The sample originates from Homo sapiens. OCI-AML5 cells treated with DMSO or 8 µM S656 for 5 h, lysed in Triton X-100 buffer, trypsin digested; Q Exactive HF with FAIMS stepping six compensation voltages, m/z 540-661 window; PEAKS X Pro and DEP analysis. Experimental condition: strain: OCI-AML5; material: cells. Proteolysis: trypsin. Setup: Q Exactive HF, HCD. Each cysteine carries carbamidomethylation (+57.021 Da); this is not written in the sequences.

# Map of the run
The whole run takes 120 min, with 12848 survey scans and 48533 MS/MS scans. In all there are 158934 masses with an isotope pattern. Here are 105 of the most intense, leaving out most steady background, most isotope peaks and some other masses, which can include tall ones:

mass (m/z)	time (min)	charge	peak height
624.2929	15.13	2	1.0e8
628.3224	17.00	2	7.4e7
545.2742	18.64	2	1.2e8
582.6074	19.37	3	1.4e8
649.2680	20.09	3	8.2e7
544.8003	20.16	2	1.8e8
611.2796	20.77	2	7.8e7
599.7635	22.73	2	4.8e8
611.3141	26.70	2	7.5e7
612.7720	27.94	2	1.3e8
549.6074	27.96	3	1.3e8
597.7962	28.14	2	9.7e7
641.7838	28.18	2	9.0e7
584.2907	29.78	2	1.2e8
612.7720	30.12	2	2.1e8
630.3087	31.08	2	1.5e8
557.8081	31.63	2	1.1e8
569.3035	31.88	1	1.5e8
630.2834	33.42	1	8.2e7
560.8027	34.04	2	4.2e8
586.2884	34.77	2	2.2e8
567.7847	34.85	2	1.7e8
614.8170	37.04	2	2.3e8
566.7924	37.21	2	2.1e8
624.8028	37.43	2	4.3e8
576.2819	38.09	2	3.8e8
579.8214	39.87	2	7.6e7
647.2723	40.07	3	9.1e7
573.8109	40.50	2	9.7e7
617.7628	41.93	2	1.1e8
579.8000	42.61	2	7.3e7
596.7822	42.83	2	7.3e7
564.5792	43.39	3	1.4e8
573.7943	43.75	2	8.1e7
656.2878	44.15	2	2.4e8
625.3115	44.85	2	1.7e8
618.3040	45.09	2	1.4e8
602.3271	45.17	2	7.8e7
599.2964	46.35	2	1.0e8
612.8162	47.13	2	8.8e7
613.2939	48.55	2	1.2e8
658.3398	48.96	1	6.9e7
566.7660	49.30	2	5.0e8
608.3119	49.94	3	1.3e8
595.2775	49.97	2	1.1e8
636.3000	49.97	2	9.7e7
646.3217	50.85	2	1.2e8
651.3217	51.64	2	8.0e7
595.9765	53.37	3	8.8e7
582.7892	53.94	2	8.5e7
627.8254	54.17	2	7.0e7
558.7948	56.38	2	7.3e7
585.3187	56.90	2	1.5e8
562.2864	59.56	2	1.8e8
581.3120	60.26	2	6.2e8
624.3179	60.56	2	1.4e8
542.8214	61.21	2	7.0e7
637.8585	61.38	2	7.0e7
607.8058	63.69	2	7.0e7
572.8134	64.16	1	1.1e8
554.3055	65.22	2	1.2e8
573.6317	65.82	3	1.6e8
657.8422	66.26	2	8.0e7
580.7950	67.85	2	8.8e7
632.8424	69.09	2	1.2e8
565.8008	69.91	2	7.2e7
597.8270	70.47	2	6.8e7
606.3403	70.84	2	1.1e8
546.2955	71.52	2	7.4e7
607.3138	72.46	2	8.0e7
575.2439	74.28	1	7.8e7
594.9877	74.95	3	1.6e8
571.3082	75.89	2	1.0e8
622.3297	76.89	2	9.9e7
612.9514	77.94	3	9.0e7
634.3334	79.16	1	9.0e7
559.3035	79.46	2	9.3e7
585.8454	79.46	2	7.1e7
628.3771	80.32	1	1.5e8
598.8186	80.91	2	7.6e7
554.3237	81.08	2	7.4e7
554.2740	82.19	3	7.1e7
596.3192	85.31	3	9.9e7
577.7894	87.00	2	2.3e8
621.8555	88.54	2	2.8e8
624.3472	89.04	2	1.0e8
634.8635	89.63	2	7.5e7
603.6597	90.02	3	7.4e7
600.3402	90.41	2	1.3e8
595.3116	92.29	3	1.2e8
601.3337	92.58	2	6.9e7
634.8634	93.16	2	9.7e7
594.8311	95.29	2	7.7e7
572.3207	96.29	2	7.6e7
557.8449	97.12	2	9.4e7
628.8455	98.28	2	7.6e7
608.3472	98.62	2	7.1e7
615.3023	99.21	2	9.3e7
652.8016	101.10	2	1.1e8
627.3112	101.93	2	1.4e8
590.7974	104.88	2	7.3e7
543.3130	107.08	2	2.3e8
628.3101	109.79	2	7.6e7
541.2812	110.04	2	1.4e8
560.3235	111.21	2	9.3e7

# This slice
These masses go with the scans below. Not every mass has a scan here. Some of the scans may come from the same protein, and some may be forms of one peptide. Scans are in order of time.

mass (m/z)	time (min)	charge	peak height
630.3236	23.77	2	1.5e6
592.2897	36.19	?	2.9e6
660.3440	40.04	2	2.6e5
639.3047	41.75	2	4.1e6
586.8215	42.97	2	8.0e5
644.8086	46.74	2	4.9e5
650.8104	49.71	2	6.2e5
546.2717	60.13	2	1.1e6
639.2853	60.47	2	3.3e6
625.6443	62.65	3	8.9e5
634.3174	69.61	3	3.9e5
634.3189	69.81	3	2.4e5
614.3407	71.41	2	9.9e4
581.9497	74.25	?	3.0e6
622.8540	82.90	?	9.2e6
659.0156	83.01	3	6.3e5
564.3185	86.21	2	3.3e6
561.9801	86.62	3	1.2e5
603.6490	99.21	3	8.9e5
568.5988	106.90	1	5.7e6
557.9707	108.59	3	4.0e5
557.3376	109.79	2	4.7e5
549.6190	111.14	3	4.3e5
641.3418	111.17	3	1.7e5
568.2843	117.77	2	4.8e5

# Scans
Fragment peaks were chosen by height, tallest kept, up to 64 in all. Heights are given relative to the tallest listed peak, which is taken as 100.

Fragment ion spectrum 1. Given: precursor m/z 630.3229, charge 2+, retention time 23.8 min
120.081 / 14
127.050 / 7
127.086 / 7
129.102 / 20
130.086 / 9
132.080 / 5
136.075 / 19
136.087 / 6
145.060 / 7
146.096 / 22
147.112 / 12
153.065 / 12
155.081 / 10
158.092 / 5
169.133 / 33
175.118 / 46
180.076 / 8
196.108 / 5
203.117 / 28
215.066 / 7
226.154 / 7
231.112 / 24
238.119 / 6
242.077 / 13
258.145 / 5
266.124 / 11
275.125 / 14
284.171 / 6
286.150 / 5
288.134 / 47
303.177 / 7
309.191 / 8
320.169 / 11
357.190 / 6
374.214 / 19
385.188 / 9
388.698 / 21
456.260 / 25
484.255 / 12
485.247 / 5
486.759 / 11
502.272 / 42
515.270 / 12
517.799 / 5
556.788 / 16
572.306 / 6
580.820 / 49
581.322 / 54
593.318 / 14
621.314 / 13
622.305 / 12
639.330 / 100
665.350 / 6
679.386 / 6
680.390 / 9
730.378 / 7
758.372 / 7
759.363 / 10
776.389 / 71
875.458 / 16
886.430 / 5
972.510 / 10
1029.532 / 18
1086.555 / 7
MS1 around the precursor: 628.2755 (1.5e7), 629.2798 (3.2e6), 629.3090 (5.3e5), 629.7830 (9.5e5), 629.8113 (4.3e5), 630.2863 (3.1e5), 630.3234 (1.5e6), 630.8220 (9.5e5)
Match: (+26)-FGGPVHHQAQR (prob. 0.90)
Interpreted peaks: immonium F = 120.081 | internal GP-CO = 127.086 | a1 = 146.096 | internal GP = 155.081 | y1-NH3 = 158.092 | y1 = 175.118 | a2 = 203.117 | b2 = 231.112 | internal HQ = 266.124 | internal HH = 275.125 | y2-NH3 = 286.150 | b3 = 288.134 | y2 = 303.177 | y5++ = 320.169 | y3-NH3 = 357.190 | y3 = 374.214 | b4 = 385.188 | y6++ = 388.698 | a5 = 456.260 | b5 = 484.255 | y4-NH3 = 485.247 | y8++ = 486.759 | y4 = 502.272 | y9++ = 515.270 | a6 = 593.318 | b6 = 621.314 | y5-NH3 = 622.305 | y5 = 639.330 | a7 = 730.378 | b7 = 758.372 | y6-NH3 = 759.363 | y6 = 776.389 | y7 = 875.458 | b8 = 886.430 | y8 = 972.510 | y9 = 1029.532 | y10 = 1086.555

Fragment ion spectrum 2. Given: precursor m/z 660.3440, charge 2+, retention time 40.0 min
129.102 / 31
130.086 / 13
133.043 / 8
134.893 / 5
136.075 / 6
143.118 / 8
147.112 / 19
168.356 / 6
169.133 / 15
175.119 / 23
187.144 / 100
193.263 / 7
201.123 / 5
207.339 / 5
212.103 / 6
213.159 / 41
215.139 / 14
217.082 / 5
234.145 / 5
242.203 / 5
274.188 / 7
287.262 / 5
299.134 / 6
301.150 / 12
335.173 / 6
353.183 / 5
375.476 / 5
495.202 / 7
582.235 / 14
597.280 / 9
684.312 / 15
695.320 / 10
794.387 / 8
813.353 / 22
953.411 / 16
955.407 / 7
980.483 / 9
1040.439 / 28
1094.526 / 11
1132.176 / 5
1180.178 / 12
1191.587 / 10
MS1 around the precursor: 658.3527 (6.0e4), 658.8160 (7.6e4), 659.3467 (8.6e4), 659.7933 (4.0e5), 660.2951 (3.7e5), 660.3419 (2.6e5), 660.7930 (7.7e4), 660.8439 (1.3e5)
Match: KPNSVVISCGMK (prob. 0.99)
Interpreted peaks: y1-H2O = 129.102 | y1-NH3 = 130.086 | immonium C(cam) = 133.043 | y1 = 147.112 | y3 = 335.173 | y4 = 495.202 | y5 = 582.235 | y6 = 695.320 | y7 = 794.387 | y9 = 980.483 | y10 = 1094.526 | y11 = 1191.587

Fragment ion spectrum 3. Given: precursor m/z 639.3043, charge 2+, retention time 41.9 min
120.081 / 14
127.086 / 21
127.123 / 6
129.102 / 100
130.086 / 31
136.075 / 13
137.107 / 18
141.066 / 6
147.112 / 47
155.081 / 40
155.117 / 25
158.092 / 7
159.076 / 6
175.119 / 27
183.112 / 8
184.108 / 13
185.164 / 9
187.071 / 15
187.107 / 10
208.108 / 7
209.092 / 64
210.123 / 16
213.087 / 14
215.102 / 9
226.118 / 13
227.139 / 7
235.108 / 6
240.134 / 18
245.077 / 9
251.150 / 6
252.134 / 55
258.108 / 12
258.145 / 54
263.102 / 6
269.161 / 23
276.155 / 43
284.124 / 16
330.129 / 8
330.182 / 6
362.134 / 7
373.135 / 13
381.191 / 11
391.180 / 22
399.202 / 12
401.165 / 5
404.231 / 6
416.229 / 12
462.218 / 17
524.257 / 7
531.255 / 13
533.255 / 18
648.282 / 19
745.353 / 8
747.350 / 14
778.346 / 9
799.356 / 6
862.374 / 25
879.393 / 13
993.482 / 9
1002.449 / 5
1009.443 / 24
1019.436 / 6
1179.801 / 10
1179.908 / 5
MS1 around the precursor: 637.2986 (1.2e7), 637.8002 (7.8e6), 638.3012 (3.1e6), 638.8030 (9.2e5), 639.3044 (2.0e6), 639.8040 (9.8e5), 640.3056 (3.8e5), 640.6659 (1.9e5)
Match: (+26)-NKFDVDAADEK (prob. 0.90)
Interpreted peaks: immonium F = 120.081 | y1-H2O = 129.102 | y1-NH3 = 130.086 | b1 = 141.066 | y1 = 147.112 | internal DA-CO = 159.076 | internal DA = 187.071 | internal DV-CO = 187.107 | internal DV = 215.102 | internal FD-CO = 235.108 | internal DE = 245.077 | b2-H2O = 251.150 | b2-NH3 = 252.134 | internal DAA = 258.108 | y2-H2O = 258.145 | internal FD = 263.102 | b2 = 269.161 | y2 = 276.155 | internal DVD = 330.129 | internal DAAD = 373.135 | y3 = 391.180 | b3-NH3 = 399.202 | internal DVDA = 401.165 | b3 = 416.229 | y4 = 462.218 | b4 = 531.255 | y5 = 533.255 | y6 = 648.282 | b6 = 745.353 | y7 = 747.350 | b7-NH3 = 799.356 | y8 = 862.374 | b9 = 1002.449 | y9 = 1009.443

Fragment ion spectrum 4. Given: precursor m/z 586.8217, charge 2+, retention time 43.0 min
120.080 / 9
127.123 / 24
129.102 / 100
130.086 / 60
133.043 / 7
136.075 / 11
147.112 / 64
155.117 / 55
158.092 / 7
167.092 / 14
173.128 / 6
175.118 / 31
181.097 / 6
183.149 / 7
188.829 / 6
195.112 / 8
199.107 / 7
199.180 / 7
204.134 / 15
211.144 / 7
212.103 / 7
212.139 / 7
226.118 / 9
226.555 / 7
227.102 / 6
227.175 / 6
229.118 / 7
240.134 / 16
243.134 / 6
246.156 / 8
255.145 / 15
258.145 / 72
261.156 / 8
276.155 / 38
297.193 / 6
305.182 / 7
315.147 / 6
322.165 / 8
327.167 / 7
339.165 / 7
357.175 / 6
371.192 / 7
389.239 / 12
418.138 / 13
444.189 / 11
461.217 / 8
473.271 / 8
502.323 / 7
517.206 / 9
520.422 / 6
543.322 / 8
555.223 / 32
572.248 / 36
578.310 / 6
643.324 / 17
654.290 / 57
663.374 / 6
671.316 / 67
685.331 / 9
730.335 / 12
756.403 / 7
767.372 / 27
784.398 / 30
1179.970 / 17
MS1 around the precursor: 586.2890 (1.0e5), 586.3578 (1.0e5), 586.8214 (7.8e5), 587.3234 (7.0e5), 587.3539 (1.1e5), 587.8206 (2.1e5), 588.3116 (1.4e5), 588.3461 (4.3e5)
Match: (+26)-KCEQVLIEK (prob. 0.90)
Interpreted peaks: a1 = 127.123 | y1-H2O = 129.102 | y1-NH3 = 130.086 | immonium C(cam) = 133.043 | y1 = 147.112 | b1 = 155.117 | internal LI-CO = 199.180 | internal LI = 227.175 | internal IE = 243.134 | y2-H2O = 258.145 | y2 = 276.155 | b2 = 315.147 | internal EQV-H2O = 339.165 | internal EQV = 357.175 | y3 = 389.239 | internal CEQ = 418.138 | b3 = 444.189 | y4 = 502.323 | internal CEQV = 517.206 | b4-NH3 = 555.223 | b4 = 572.248 | precursor-NH3++ = 578.310 | a5 = 643.324 | b5-NH3 = 654.290 | b5 = 671.316 | a6 = 756.403 | b6-NH3 = 767.372 | b6 = 784.398

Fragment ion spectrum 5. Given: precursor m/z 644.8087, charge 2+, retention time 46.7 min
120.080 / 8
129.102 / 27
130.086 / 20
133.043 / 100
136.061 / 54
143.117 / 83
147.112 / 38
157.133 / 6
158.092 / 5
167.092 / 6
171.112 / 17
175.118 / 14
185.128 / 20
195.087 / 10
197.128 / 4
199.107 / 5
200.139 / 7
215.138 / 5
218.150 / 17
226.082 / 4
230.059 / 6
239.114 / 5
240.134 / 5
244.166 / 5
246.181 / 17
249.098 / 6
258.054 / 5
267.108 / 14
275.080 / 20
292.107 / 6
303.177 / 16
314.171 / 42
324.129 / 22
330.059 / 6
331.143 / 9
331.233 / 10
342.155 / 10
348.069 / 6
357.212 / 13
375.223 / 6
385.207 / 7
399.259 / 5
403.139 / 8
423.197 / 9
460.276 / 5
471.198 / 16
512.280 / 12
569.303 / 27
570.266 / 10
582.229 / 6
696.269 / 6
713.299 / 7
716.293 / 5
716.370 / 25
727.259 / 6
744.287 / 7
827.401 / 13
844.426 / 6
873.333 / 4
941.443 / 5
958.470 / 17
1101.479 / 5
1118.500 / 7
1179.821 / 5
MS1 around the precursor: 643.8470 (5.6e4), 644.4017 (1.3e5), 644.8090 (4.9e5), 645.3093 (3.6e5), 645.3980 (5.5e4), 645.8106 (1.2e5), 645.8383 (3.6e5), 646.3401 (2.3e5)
Match: GLCNQFGHEVK (prob. 0.99)
Interpreted peaks: immonium F = 120.080 | y1-H2O = 129.102 | y1-NH3 = 130.086 | immonium C(cam) = 133.043 | a2 = 143.117 | y1 = 147.112 | b2 = 171.112 | y2 = 246.181 | internal GHE = 324.129 | b3 = 331.143 | internal FGH = 342.155 | y3-H2O = 357.212 | y3 = 375.223 | internal CNQ = 403.139 | internal GHEV = 423.197 | internal FGHE = 471.198 | y4 = 512.280 | y5 = 569.303 | y6 = 716.370 | y7-NH3 = 827.401 | y7 = 844.426 | y8-NH3 = 941.443 | y8 = 958.470 | y9-NH3 = 1101.479 | y9 = 1118.500

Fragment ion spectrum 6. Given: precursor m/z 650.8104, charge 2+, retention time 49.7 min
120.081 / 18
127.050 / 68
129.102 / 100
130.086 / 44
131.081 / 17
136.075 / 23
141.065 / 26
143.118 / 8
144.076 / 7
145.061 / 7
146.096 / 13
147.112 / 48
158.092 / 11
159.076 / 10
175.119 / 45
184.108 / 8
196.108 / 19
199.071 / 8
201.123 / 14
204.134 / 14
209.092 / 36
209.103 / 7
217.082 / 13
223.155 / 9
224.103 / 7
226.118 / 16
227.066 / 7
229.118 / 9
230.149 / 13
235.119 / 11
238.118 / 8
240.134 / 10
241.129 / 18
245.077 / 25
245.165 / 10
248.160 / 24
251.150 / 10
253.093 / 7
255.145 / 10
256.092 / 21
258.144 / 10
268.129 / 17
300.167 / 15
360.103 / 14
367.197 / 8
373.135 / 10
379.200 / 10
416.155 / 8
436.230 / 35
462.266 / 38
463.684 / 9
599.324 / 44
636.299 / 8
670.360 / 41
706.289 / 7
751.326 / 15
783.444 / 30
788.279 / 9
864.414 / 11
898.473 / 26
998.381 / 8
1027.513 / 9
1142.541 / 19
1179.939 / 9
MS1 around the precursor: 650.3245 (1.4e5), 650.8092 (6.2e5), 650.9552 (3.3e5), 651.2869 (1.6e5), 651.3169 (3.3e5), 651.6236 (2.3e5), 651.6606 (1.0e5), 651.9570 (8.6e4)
Match: GTDEDLAHSSIR (prob. 0.99)
Interpreted peaks: a2 = 131.081 | b2-H2O = 141.065 | y1-NH3 = 158.092 | b2 = 159.076 | y1 = 175.119 | b3-H2O = 256.092 | internal DED = 360.103 | y4 = 462.266 | y5 = 599.324 | y6 = 670.360 | y7 = 783.444 | y8 = 898.473 | y9 = 1027.513 | y10 = 1142.541

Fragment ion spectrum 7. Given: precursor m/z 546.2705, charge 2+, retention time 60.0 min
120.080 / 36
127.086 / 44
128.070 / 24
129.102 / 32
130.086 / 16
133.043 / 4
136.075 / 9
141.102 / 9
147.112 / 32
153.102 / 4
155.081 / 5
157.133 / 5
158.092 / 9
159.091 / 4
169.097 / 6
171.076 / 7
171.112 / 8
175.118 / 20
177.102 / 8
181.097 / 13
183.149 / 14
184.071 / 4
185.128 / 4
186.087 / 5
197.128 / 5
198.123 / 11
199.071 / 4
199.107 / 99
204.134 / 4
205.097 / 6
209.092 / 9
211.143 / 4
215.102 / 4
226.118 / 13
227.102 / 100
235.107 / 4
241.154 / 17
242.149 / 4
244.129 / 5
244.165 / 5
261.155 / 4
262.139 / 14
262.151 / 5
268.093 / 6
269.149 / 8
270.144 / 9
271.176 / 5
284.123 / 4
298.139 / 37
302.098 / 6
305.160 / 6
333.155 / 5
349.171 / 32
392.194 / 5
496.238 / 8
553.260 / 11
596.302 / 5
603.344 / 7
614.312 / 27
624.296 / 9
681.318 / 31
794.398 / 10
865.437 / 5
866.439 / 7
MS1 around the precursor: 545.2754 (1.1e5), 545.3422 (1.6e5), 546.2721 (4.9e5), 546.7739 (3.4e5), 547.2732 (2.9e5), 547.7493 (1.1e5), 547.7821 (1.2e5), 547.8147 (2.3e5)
Match: (+26)-EAALGAGFSDK (prob. 0.90)
Interpreted peaks: immonium F = 120.080 | a1 = 128.070 | y1-H2O = 129.102 | y1-NH3 = 130.086 | y1 = 147.112 | internal AL-CO = 157.133 | internal LG = 171.112 | internal GF-CO = 177.102 | internal AL = 185.128 | internal GAG = 186.087 | a2 = 199.107 | internal GF = 205.097 | b2-H2O = 209.092 | b2 = 227.102 | internal FS = 235.107 | internal ALG = 242.149 | y2-H2O = 244.129 | y2 = 262.139 | a3 = 270.144 | b3 = 298.139 | internal GAGF = 333.155 | y3 = 349.171 | y4 = 496.238 | y5 = 553.260 | b7 = 596.302 | y6 = 624.296 | y7 = 681.318 | y8 = 794.398 | y9 = 865.437

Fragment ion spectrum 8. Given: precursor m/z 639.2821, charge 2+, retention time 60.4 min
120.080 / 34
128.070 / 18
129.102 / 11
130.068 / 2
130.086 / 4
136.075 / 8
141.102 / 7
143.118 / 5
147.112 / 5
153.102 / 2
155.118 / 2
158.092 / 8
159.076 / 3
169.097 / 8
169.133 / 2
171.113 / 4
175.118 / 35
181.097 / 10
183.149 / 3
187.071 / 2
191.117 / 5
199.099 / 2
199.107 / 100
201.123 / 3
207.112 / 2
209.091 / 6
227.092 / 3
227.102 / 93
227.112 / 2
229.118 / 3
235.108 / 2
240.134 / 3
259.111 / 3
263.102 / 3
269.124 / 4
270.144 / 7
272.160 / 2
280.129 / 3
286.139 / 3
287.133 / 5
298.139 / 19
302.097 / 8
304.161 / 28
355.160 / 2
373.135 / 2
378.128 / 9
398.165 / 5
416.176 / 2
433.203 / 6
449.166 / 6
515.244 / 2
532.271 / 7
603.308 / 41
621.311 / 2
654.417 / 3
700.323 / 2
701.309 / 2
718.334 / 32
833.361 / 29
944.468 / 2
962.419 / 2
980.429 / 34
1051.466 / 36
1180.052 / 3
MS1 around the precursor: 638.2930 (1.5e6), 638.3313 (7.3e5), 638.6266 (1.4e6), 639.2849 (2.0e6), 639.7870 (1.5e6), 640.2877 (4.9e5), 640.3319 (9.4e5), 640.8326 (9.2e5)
Match: (+26)-EAAFDDAVEER (prob. 0.90)
Interpreted peaks: immonium F = 120.080 | a1 = 128.070 | internal AV-CO = 143.118 | y1-NH3 = 158.092 | internal DA-CO = 159.076 | internal AV = 171.113 | y1 = 175.118 | internal DA = 187.071 | a2 = 199.107 | internal VE-CO = 201.123 | b2-H2O = 209.091 | b2 = 227.102 | internal VE = 229.118 | internal FD-CO = 235.108 | internal FD = 263.102 | a3 = 270.144 | b3-H2O = 280.129 | internal DAV = 286.139 | y2-NH3 = 287.133 | b3 = 298.139 | internal DDA = 302.097 | y2 = 304.161 | internal FDD = 378.128 | y3-NH3 = 416.176 | y3 = 433.203 | internal AFDD = 449.166 | y4-NH3 = 515.244 | y4 = 532.271 | y5 = 603.308 | y6-H2O = 700.323 | y6-NH3 = 701.309 | y6 = 718.334 | y7 = 833.361 | y8-H2O = 962.419 | y8 = 980.429 | y9 = 1051.466

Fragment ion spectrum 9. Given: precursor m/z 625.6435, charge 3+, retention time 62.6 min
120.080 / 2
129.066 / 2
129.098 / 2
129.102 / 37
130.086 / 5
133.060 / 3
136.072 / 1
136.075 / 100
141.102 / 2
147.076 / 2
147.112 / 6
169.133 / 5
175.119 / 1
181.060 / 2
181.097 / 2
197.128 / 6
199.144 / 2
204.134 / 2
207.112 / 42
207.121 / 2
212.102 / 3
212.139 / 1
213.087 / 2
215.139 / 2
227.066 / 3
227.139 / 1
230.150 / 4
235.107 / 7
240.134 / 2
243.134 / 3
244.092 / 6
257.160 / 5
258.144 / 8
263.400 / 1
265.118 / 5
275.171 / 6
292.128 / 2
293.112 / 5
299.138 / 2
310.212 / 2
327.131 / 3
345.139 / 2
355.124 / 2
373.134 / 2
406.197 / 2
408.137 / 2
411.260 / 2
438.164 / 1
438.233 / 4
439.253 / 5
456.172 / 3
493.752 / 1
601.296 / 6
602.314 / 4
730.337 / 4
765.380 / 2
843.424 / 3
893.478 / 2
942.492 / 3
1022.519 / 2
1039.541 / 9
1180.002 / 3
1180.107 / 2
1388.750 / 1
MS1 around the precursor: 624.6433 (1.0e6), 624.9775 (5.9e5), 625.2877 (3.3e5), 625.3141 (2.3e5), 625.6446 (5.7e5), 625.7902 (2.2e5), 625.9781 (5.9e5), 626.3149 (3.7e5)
Match: AYEDQTKPVLEYYQK (prob. 0.99)
Interpreted peaks: y1-H2O = 129.102 | y1-NH3 = 130.086 | immonium Y = 136.075 | y1 = 147.112 | internal PV-CO = 169.133 | internal PV = 197.128 | a2 = 207.112 | internal TK-H2O = 212.139 | internal LE-CO = 215.139 | internal TK = 230.150 | b2 = 235.107 | internal LE = 243.134 | internal DQ = 244.092 | y2-H2O = 257.160 | y2-NH3 = 258.144 | internal YE-CO = 265.118 | y2 = 275.171 | internal YQ = 292.128 | internal YE = 293.112 | internal YY-CO = 299.138 | internal PVL = 310.212 | internal YY = 327.131 | internal DQT = 345.139 | internal EDQ-H2O = 355.124 | internal EDQ = 373.134 | internal LEY = 406.197 | internal YED = 408.137 | internal EYY-H2O = 438.164 | y3 = 438.233 | internal PVLE = 439.253 | internal EYY = 456.172 | y4 = 601.296 | internal PVLEY = 602.314 | y5 = 730.337 | internal PVLEYY = 765.380 | y6 = 843.424 | y7 = 942.492 | y8-NH3 = 1022.519 | y8 = 1039.541

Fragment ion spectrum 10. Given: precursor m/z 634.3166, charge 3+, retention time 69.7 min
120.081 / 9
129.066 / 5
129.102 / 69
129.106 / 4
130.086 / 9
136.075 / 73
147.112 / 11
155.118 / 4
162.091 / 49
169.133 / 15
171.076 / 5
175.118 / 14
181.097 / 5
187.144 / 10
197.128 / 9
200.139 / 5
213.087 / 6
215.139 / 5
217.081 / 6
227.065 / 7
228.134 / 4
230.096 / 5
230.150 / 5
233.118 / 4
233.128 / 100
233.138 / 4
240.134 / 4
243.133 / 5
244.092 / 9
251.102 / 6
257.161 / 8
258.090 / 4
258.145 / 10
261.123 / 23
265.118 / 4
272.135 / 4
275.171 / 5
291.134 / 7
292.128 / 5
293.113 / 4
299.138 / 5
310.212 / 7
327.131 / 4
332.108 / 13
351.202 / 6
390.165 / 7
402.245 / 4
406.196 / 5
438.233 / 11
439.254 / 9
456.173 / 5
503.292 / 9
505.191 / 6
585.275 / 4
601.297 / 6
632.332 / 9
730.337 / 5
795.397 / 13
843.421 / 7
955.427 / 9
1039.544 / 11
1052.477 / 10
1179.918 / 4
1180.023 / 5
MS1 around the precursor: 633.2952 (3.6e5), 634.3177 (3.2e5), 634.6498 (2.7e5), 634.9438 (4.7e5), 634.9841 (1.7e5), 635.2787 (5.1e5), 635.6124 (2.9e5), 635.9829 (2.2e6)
Relative to scan 9, this peptide measures about 26.02 Da heavier. Recurring here: that scan's y1, y2, y3, y4, y5, y6 and y8. Shifted by that mass: that scan's b2 to 261.123.
Match: (+26)-AYEDQTKPVLEYYQK (prob. 0.85); something else (prob. 0.15)
Interpreted peaks: y1-H2O = 129.102 | y1-NH3 = 130.086 | immonium Y = 136.075 | y1 = 147.112 | a2 = 233.128 | y2-H2O = 257.161 | y2-NH3 = 258.145 | b2 = 261.123 | y2 = 275.171 | internal PVL = 310.212 | b3 = 390.165 | internal LEY = 406.196 | y3 = 438.233 | internal PVLE = 439.254 | internal EYY = 456.173 | b4 = 505.191 | y4 = 601.297 | y5 = 730.337 | y6 = 843.421 | y8 = 1039.544

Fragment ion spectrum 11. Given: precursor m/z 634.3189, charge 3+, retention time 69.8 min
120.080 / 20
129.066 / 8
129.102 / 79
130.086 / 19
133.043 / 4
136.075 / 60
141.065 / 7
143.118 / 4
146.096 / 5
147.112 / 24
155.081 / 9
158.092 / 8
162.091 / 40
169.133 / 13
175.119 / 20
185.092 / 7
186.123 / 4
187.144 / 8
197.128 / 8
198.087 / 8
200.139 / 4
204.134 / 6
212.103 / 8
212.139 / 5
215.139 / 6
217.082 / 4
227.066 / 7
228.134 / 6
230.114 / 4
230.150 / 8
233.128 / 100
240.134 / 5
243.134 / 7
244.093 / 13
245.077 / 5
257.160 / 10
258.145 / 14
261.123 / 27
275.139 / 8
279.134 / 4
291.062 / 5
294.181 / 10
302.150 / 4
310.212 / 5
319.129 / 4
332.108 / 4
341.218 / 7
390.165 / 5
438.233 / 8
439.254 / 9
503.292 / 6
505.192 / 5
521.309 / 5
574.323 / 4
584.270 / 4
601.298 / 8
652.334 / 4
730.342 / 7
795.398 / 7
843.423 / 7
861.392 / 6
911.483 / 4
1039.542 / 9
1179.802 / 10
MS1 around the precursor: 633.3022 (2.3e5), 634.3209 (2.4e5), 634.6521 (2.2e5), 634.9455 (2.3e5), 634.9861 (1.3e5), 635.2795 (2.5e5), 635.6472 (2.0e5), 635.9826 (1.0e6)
The same precursor as scan 10 and at about the same time. Shared peaks include scan 10's b3, b4, y1, y3, y4, y5, y6 and y8.
Match: (+26)-AYEDQTKPVLEYYQK (prob. 0.90)
Interpreted peaks: y1-H2O = 129.102 | y1-NH3 = 130.086 | immonium Y = 136.075 | y1 = 147.112 | a2 = 233.128 | y2-H2O = 257.160 | y2-NH3 = 258.145 | b2 = 261.123 | internal PVL = 310.212 | b3 = 390.165 | y3 = 438.233 | internal PVLE = 439.254 | b4 = 505.192 | y4-NH3 = 584.270 | y4 = 601.298 | y5 = 730.342 | y6 = 843.423 | y8 = 1039.542

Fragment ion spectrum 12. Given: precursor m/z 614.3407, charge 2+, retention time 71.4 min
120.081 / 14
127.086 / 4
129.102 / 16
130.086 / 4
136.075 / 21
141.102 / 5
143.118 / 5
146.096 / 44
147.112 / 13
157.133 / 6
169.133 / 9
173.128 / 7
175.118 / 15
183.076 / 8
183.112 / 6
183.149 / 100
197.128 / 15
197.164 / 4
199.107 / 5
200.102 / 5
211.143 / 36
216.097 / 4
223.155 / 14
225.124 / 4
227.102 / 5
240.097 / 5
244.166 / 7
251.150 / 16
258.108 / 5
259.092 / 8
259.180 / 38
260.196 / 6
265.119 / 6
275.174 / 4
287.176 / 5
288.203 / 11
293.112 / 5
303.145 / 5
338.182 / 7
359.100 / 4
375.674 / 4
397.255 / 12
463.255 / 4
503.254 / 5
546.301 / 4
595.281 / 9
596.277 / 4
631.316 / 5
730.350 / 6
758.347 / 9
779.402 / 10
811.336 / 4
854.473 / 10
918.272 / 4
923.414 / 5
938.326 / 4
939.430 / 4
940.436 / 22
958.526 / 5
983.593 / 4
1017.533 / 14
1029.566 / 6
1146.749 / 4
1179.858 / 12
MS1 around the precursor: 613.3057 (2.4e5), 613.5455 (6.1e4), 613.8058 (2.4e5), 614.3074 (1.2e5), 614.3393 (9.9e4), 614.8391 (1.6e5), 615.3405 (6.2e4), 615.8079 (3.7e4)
Match: (+26)-ALYEQSLHIK (prob. 0.80); something else (prob. 0.20)
Interpreted peaks: y1-H2O = 129.102 | y1-NH3 = 130.086 | immonium Y = 136.075 | y1 = 147.112 | a2 = 183.149 | b2 = 211.143 | y2 = 260.196 | internal SLH = 338.182 | y3 = 397.255 | b4 = 503.254 | y7 = 854.473 | y8 = 1017.533

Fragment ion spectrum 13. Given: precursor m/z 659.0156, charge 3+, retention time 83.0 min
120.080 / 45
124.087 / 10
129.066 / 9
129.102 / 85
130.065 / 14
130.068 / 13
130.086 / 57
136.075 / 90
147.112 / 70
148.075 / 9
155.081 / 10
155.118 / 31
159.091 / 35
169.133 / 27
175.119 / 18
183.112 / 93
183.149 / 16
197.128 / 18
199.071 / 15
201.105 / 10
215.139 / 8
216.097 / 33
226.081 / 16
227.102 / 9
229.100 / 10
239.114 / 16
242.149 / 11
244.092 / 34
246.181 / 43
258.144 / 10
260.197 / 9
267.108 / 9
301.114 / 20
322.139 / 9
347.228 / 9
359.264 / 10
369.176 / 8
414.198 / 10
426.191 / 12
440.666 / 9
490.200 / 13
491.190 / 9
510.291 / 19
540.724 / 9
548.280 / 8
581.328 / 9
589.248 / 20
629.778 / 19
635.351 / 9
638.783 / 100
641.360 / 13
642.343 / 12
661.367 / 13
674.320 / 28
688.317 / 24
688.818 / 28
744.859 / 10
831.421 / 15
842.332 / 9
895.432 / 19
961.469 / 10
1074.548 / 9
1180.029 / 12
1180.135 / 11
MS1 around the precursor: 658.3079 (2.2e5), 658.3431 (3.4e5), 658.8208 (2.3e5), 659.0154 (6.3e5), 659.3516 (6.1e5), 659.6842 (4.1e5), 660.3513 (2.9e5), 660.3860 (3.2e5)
Match: (+26)-VGLTHTMEHEDVIQIVK (prob. 0.85); something else (prob. 0.15)
Interpreted peaks: y1-H2O = 129.102 | y1-NH3 = 130.086 | y1 = 147.112 | a2 = 155.118 | b2 = 183.112 | y2 = 246.181 | y3 = 359.264 | b11-H2O++ = 629.778 | b6 = 635.351 | b11++ = 638.783 | b12++ = 688.317 | b12++ M+1 = 688.818 | b13++ = 744.859 | y14-H2O++ = 831.421 | b8 = 895.432

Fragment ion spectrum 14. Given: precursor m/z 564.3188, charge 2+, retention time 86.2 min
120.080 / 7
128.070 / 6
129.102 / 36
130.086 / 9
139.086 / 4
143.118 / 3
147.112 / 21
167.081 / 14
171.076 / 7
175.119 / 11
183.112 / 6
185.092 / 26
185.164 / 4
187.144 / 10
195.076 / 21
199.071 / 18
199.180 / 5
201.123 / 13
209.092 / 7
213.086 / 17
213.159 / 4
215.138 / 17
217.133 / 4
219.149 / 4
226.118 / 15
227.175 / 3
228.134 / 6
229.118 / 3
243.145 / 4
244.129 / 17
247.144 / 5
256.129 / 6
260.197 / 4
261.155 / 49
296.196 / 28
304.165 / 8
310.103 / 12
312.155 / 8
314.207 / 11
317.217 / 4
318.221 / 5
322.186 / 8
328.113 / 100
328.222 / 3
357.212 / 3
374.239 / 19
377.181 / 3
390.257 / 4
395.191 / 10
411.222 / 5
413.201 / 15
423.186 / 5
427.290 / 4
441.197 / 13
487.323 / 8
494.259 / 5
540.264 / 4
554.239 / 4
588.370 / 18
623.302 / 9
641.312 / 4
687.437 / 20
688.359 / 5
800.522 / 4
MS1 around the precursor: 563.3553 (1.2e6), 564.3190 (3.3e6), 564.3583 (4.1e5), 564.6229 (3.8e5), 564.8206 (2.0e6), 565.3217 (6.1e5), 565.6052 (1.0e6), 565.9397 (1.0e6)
Match: (+26)-EGDIVTLINK (prob. 0.85); something else (prob. 0.15)
Interpreted peaks: a1 = 128.070 | y1-H2O = 129.102 | y1-NH3 = 130.086 | y1 = 147.112 | internal VT-H2O = 183.112 | a2 = 185.092 | internal IV-CO = 185.164 | internal TL-CO = 187.144 | b2-H2O = 195.076 | internal LI-CO = 199.180 | internal VT = 201.123 | b2 = 213.086 | internal IV = 213.159 | internal TL = 215.138 | internal LI = 227.175 | internal IN = 228.134 | internal DI = 229.118 | y2-H2O = 243.145 | y2-NH3 = 244.129 | y2 = 261.155 | internal IVT-H2O = 296.196 | b3-H2O = 310.103 | internal IVT = 314.207 | b3 = 328.113 | internal TLI = 328.222 | y3-NH3 = 357.212 | y3 = 374.239 | a4 = 413.201 | b4-H2O = 423.186 | internal IVTL = 427.290 | b4 = 441.197 | y4 = 487.323 | b5 = 540.264 | y5 = 588.370 | b6-H2O = 623.302 | b6 = 641.312 | y6 = 687.437 | y7 = 800.522

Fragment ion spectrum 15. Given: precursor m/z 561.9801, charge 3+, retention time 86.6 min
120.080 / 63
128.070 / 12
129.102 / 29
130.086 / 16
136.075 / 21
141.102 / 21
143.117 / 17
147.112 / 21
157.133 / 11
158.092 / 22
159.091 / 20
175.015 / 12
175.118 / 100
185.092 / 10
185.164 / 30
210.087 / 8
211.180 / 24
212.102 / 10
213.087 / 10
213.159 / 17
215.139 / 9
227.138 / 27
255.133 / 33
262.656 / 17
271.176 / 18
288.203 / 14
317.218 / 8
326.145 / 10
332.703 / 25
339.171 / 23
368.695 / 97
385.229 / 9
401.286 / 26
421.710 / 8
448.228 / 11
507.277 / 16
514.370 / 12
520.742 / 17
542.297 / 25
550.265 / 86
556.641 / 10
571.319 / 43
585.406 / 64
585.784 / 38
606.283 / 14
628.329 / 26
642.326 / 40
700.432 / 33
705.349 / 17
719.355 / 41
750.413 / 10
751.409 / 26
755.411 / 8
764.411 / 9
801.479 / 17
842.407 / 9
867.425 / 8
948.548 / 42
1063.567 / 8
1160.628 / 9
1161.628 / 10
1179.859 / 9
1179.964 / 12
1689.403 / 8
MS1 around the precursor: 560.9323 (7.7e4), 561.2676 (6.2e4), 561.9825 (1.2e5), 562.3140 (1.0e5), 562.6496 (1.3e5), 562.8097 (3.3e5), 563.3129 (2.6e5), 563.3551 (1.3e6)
Match: (+26)-RGQRPDFTDAIILR (prob. 0.85); something else (prob. 0.15)
Interpreted peaks: immonium F = 120.080 | y1-NH3 = 158.092 | y1 = 175.118 | internal PD-CO = 185.092 | internal PD = 213.087 | b4++ = 262.656 | y2-NH3 = 271.176 | y2 = 288.203 | b6++ = 368.695 | y3 = 401.286 | b4-NH3 = 507.277 | y4 = 514.370 | b9++ = 550.265 | y5 = 585.406 | b10++ = 585.784 | b11++ = 642.326 | y6 = 700.432 | b6-NH3 = 719.355 | y13++ = 751.409 | b13++ = 755.411 | y7 = 801.479 | y8 = 948.548 | y9 = 1063.567 | y10 = 1160.628 | y10 M+1 = 1161.628

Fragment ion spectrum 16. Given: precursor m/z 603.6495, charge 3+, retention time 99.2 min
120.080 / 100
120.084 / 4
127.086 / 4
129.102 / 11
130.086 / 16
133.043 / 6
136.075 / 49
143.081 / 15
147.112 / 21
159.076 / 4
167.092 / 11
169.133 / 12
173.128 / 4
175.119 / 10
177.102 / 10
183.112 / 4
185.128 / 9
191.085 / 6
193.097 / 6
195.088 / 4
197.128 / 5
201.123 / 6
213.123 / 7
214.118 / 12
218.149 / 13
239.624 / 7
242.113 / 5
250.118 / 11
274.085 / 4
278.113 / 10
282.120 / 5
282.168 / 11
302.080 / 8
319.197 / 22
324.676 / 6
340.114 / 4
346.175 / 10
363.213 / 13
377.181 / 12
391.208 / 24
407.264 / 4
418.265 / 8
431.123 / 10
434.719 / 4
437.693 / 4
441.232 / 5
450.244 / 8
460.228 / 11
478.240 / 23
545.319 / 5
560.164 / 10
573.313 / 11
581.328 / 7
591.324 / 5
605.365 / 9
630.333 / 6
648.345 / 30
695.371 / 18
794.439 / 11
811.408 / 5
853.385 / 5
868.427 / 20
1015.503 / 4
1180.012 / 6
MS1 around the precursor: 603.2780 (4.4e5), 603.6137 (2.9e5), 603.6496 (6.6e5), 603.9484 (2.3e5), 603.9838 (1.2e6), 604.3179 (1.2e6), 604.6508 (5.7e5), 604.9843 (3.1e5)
Match: (+26)-VAGHSLGYGFVNYVTAK (prob. 0.90)
Interpreted peaks: immonium F = 120.080 | y1-H2O = 129.102 | y1-NH3 = 130.086 | immonium Y = 136.075 | y1 = 147.112 | internal GH-CO = 167.092 | a2 = 169.133 | internal GH = 195.088 | b2 = 197.128 | y2-NH3 = 201.123 | internal VN = 214.118 | y2 = 218.149 | b5++ = 239.624 | internal NY-CO = 250.118 | internal NY = 278.113 | internal GHS = 282.120 | y3 = 319.197 | b7++ = 324.676 | a4 = 363.213 | internal VNY = 377.181 | b4 = 391.208 | y4 = 418.265 | b9++ = 434.719 | a5 = 450.244 | b5-H2O = 460.228 | b5 = 478.240 | b6-H2O = 573.313 | y5 = 581.328 | b6 = 591.324 | b7-H2O = 630.333 | b7 = 648.345 | y6 = 695.371 | y7 = 794.439 | b8 = 811.408 | b9 = 868.427 | b10 = 1015.503

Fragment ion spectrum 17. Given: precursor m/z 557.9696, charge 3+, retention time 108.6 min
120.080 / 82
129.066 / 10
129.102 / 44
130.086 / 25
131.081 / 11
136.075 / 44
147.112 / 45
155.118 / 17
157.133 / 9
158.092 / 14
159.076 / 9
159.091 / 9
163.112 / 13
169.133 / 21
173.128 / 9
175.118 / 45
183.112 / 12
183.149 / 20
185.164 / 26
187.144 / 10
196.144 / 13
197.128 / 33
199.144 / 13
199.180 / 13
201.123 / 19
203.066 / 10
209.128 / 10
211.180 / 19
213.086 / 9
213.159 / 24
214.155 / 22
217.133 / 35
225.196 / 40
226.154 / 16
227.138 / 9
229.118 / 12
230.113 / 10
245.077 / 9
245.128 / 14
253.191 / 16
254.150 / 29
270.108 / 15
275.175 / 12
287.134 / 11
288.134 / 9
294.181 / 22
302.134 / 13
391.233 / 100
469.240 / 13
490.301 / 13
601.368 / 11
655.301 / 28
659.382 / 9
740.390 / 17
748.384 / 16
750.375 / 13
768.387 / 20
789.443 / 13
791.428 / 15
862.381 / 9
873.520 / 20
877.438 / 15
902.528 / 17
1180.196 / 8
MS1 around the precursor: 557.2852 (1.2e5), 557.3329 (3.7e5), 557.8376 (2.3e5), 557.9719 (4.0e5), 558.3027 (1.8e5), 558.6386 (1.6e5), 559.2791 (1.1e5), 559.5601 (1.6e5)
Match: (+26)-KAQDEGLLSDVVPFK (prob. 0.90)
Interpreted peaks: immonium F = 120.080 | y1-H2O = 129.102 | y1-NH3 = 130.086 | y1 = 147.112 | b1 = 155.118 | b2-NH3 = 209.128 | b2 = 226.154 | y2 = 294.181 | internal SDV = 302.134 | y3 = 391.233 | b4 = 469.240 | y4 = 490.301 | b6 = 655.301 | a7 = 740.390 | b7-H2O = 750.375 | b7 = 768.387 | y7 = 791.428

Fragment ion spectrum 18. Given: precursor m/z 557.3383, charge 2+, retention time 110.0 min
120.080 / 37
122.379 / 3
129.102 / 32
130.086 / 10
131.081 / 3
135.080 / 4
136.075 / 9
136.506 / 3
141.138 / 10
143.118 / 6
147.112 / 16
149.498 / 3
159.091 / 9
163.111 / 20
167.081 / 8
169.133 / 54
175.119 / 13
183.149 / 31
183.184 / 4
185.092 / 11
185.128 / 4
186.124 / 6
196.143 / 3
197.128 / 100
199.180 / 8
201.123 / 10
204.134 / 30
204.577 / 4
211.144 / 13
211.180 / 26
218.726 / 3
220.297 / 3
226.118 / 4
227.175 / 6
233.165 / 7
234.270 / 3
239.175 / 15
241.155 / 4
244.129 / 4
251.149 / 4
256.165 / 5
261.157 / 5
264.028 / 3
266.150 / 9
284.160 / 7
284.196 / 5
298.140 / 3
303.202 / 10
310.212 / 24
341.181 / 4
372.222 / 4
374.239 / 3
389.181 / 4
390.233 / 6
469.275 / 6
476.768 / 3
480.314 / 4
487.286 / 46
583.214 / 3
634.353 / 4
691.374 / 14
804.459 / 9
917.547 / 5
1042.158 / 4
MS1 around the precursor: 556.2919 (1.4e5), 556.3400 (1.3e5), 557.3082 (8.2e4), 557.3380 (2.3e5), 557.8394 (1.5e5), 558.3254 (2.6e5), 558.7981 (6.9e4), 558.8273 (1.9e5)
Match: (+26)-VALIGFPSVGK (prob. 0.90)
Interpreted peaks: immonium F = 120.080 | y1-H2O = 129.102 | y1-NH3 = 130.086 | y1 = 147.112 | internal PS-H2O = 167.081 | a2 = 169.133 | internal PS = 185.092 | internal AL = 185.128 | y2-H2O = 186.124 | b2 = 197.128 | internal LI-CO = 199.180 | y2 = 204.134 | internal SVG-H2O = 226.118 | internal LI = 227.175 | internal SVG = 244.129 | internal PSV-H2O = 266.150 | internal PSV = 284.160 | internal LIG = 284.196 | y3 = 303.202 | b3 = 310.212 | internal PSVG = 341.181 | y4-H2O = 372.222 | internal GFPS = 389.181 | y4 = 390.233 | y5-H2O = 469.275 | b5 = 480.314 | y5 = 487.286 | y6 = 634.353 | y7 = 691.374 | y8 = 804.459 | y9 = 917.547

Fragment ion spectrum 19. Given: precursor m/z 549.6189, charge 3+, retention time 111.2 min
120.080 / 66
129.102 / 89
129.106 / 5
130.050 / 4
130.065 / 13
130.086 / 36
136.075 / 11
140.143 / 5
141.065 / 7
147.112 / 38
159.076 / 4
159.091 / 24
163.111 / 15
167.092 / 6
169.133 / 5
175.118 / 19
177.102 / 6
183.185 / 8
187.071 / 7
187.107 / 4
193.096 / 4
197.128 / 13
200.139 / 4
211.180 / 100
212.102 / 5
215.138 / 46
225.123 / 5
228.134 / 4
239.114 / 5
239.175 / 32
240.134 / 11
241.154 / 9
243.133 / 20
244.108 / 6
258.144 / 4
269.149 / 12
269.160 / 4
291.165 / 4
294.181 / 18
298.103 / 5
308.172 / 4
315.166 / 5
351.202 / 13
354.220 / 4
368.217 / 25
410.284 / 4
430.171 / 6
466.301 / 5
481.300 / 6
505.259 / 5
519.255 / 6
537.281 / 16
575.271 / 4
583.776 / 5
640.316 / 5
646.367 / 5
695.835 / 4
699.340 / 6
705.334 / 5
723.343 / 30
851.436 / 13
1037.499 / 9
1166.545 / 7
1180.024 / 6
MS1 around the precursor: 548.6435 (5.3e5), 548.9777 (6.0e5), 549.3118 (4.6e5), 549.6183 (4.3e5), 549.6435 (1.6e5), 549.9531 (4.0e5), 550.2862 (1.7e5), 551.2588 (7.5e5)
Match: (+26)-VLELEGEKGEWGFK (prob. 0.85); something else (prob. 0.15)
Interpreted peaks: immonium F = 120.080 | y1-H2O = 129.102 | y1-NH3 = 130.086 | y1 = 147.112 | internal EG-CO = 159.076 | immonium W = 159.091 | internal EG = 187.071 | a2 = 211.180 | internal LE-CO = 215.138 | internal LE-H2O = 225.123 | b2 = 239.175 | internal EK-H2O = 240.134 | internal LE = 243.133 | internal WG = 244.108 | internal EK = 258.144 | y2 = 294.181 | internal GEK = 315.166 | y3 = 351.202 | b3 = 368.217 | internal GEWG = 430.171 | b4 = 481.300 | y9++ = 519.255 | y4 = 537.281 | y10++ = 583.776 | y11++ = 640.316 | y12-H2O++ = 695.835 | y6-H2O = 705.334 | y6 = 723.343 | y7 = 851.436 | y9 = 1037.499 | y10 = 1166.545

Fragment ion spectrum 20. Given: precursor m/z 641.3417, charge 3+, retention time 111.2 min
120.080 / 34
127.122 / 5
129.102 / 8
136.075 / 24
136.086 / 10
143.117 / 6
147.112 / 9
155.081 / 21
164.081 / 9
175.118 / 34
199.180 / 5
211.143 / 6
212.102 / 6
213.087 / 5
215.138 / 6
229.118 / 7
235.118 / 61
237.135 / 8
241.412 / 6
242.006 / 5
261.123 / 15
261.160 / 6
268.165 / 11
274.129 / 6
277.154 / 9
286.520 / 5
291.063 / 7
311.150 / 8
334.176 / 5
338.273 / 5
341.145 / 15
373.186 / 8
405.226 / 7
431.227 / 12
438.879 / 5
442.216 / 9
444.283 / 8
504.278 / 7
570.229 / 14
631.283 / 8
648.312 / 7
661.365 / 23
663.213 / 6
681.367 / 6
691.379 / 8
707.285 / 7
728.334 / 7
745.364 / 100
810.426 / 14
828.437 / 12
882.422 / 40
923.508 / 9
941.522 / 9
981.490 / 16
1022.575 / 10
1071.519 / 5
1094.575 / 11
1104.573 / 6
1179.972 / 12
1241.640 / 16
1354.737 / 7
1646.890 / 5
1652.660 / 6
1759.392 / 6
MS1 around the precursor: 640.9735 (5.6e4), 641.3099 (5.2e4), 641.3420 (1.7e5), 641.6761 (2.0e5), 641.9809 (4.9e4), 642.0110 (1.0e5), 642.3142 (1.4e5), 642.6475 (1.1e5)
Match: HPGIYLFLVHPNEMVR (prob. 0.99)
Interpreted peaks: immonium F = 120.080 | immonium Y = 136.075 | internal PG = 155.081 | y1 = 175.118 | internal PN = 212.102 | b2 = 235.118 | internal VH = 237.135 | internal LF = 261.160 | internal PGI = 268.165 | b3-H2O = 274.129 | internal IY = 277.154 | internal GIY = 334.176 | internal PNE = 341.145 | y6++ = 373.186 | b4 = 405.226 | internal PGIY = 431.227 | y5-NH3 = 631.283 | y5 = 648.312 | b6 = 681.367 | internal PGIYLF = 691.379 | y6-NH3 = 728.334 | y6 = 745.364 | b7-H2O = 810.426 | b7 = 828.437 | y7 = 882.422 | b8-H2O = 923.508 | b8 = 941.522 | y8 = 981.490 | b9-H2O = 1022.575 | y9 = 1094.575 | y10 = 1241.640 | y11 = 1354.737

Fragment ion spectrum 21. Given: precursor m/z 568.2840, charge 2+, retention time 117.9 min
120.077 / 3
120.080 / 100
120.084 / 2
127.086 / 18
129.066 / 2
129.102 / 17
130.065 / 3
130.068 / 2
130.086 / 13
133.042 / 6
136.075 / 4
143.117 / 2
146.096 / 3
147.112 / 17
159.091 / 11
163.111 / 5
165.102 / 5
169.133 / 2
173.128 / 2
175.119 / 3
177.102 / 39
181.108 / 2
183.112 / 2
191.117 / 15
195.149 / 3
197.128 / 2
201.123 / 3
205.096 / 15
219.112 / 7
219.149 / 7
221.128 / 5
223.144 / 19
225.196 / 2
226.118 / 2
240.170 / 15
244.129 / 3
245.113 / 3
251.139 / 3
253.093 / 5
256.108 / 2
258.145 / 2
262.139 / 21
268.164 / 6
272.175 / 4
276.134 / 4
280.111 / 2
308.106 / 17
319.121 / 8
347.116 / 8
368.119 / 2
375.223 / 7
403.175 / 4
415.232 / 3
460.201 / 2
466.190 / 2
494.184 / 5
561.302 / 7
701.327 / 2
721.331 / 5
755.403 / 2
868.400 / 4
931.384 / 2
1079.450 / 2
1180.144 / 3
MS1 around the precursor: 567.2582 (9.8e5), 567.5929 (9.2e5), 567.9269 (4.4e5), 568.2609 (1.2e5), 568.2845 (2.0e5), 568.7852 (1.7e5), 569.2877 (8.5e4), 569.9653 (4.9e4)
Match: (+26)-QLFCWIDK (prob. 0.80); (+26)-QLFCWLDK (prob. 0.05); something else (prob. 0.15)
Interpreted peaks for the leading candidate: immonium F = 120.080 | a1 = 127.086 | y1-H2O = 129.102 | y1-NH3 = 130.086 | immonium C(cam) = 133.042 | y1 = 147.112 | immonium W = 159.091 | a2 = 240.170 | y2-H2O = 244.129 | y2-NH3 = 245.113 | b2-NH3 = 251.139 | y2 = 262.139 | b2 = 268.164 | internal FC-CO = 280.111 | internal FC = 308.106 | internal CW-CO = 319.121 | internal CW = 347.116 | y3 = 375.223 | b3 = 415.232 | internal CWI = 460.201 | internal FCW = 494.184 | y4 = 561.302 | y5 = 721.331 | y6 = 868.400

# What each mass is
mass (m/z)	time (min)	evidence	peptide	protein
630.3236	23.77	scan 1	(+26)-FGGPVHHQAQR	ELAVL1
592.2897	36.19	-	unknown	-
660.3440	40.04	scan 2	KPNSVVISCGMK	DRG2
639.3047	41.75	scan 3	(+26)-NKFDVDAADEK	XRN2
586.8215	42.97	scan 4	(+26)-KCEQVLIEK	CUL1
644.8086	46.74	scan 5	GLCNQFGHEVK	XRN2
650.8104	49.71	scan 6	GTDEDLAHSSIR	NFS1
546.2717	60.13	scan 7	(+26)-EAALGAGFSDK	HADHB
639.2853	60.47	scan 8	(+26)-EAAFDDAVEER	RBBP4
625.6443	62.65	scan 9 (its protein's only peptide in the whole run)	AYEDQTKPVLEYYQK	AK3 (rests on one peptide)
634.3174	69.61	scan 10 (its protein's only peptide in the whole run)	(+26)-AYEDQTKPVLEYYQK	AK3 (rests on one peptide)
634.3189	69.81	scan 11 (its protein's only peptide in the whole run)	(+26)-AYEDQTKPVLEYYQK	AK3 (rests on one peptide)
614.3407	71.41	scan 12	(+26)-ALYEQSLHIK (uncertain)	COPS2, if the peptide is right
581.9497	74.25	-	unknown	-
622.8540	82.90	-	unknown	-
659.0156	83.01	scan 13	(+26)-VGLTHTMEHEDVIQIVK	DRG2
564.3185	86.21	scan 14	(+26)-EGDIVTLINK	SH3KBP1
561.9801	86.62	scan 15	(+26)-RGQRPDFTDAIILR	DRG2
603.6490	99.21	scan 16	(+26)-VAGHSLGYGFVNYVTAK	ELAVL1
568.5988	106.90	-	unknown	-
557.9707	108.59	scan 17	(+26)-KAQDEGLLSDVVPFK	HADHB
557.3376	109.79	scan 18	(+26)-VALIGFPSVGK	DRG2
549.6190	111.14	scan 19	(+26)-VLELEGEKGEWGFK	COPS2
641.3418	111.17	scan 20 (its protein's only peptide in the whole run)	HPGIYLFLVHPNEMVR	SETX (rests on one peptide)
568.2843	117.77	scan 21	(+26)-QLFCWIDK (I or L uncertain)	PITPNB (or a close relative)

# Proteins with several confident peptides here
- Scans 1 and 16: 2 peptides of ELAV-like protein 1 (ELAVL1, Q15717). These scans cover residues 56-72 and 207-217 of its 326 residues.
- Scans 2, 13, 15 and 18: 4 peptides of Developmentally-regulated GTP-binding protein 2 (DRG2, P55039). These scans cover residues 65-75, 262-273, 297-310 and 347-363 of its 364 residues.
- Scans 3 and 5: 2 peptides of 5'-3' exoribonuclease 2 (XRN2, Q9H0D6). These scans cover residues 264-274 and 523-533 of its 950 residues.
- Scans 7 and 17: 2 peptides of Trifunctional enzyme subunit beta, mitochondrial (HADHB, P55084). These scans cover residues 118-128 and 254-268 of its 474 residues.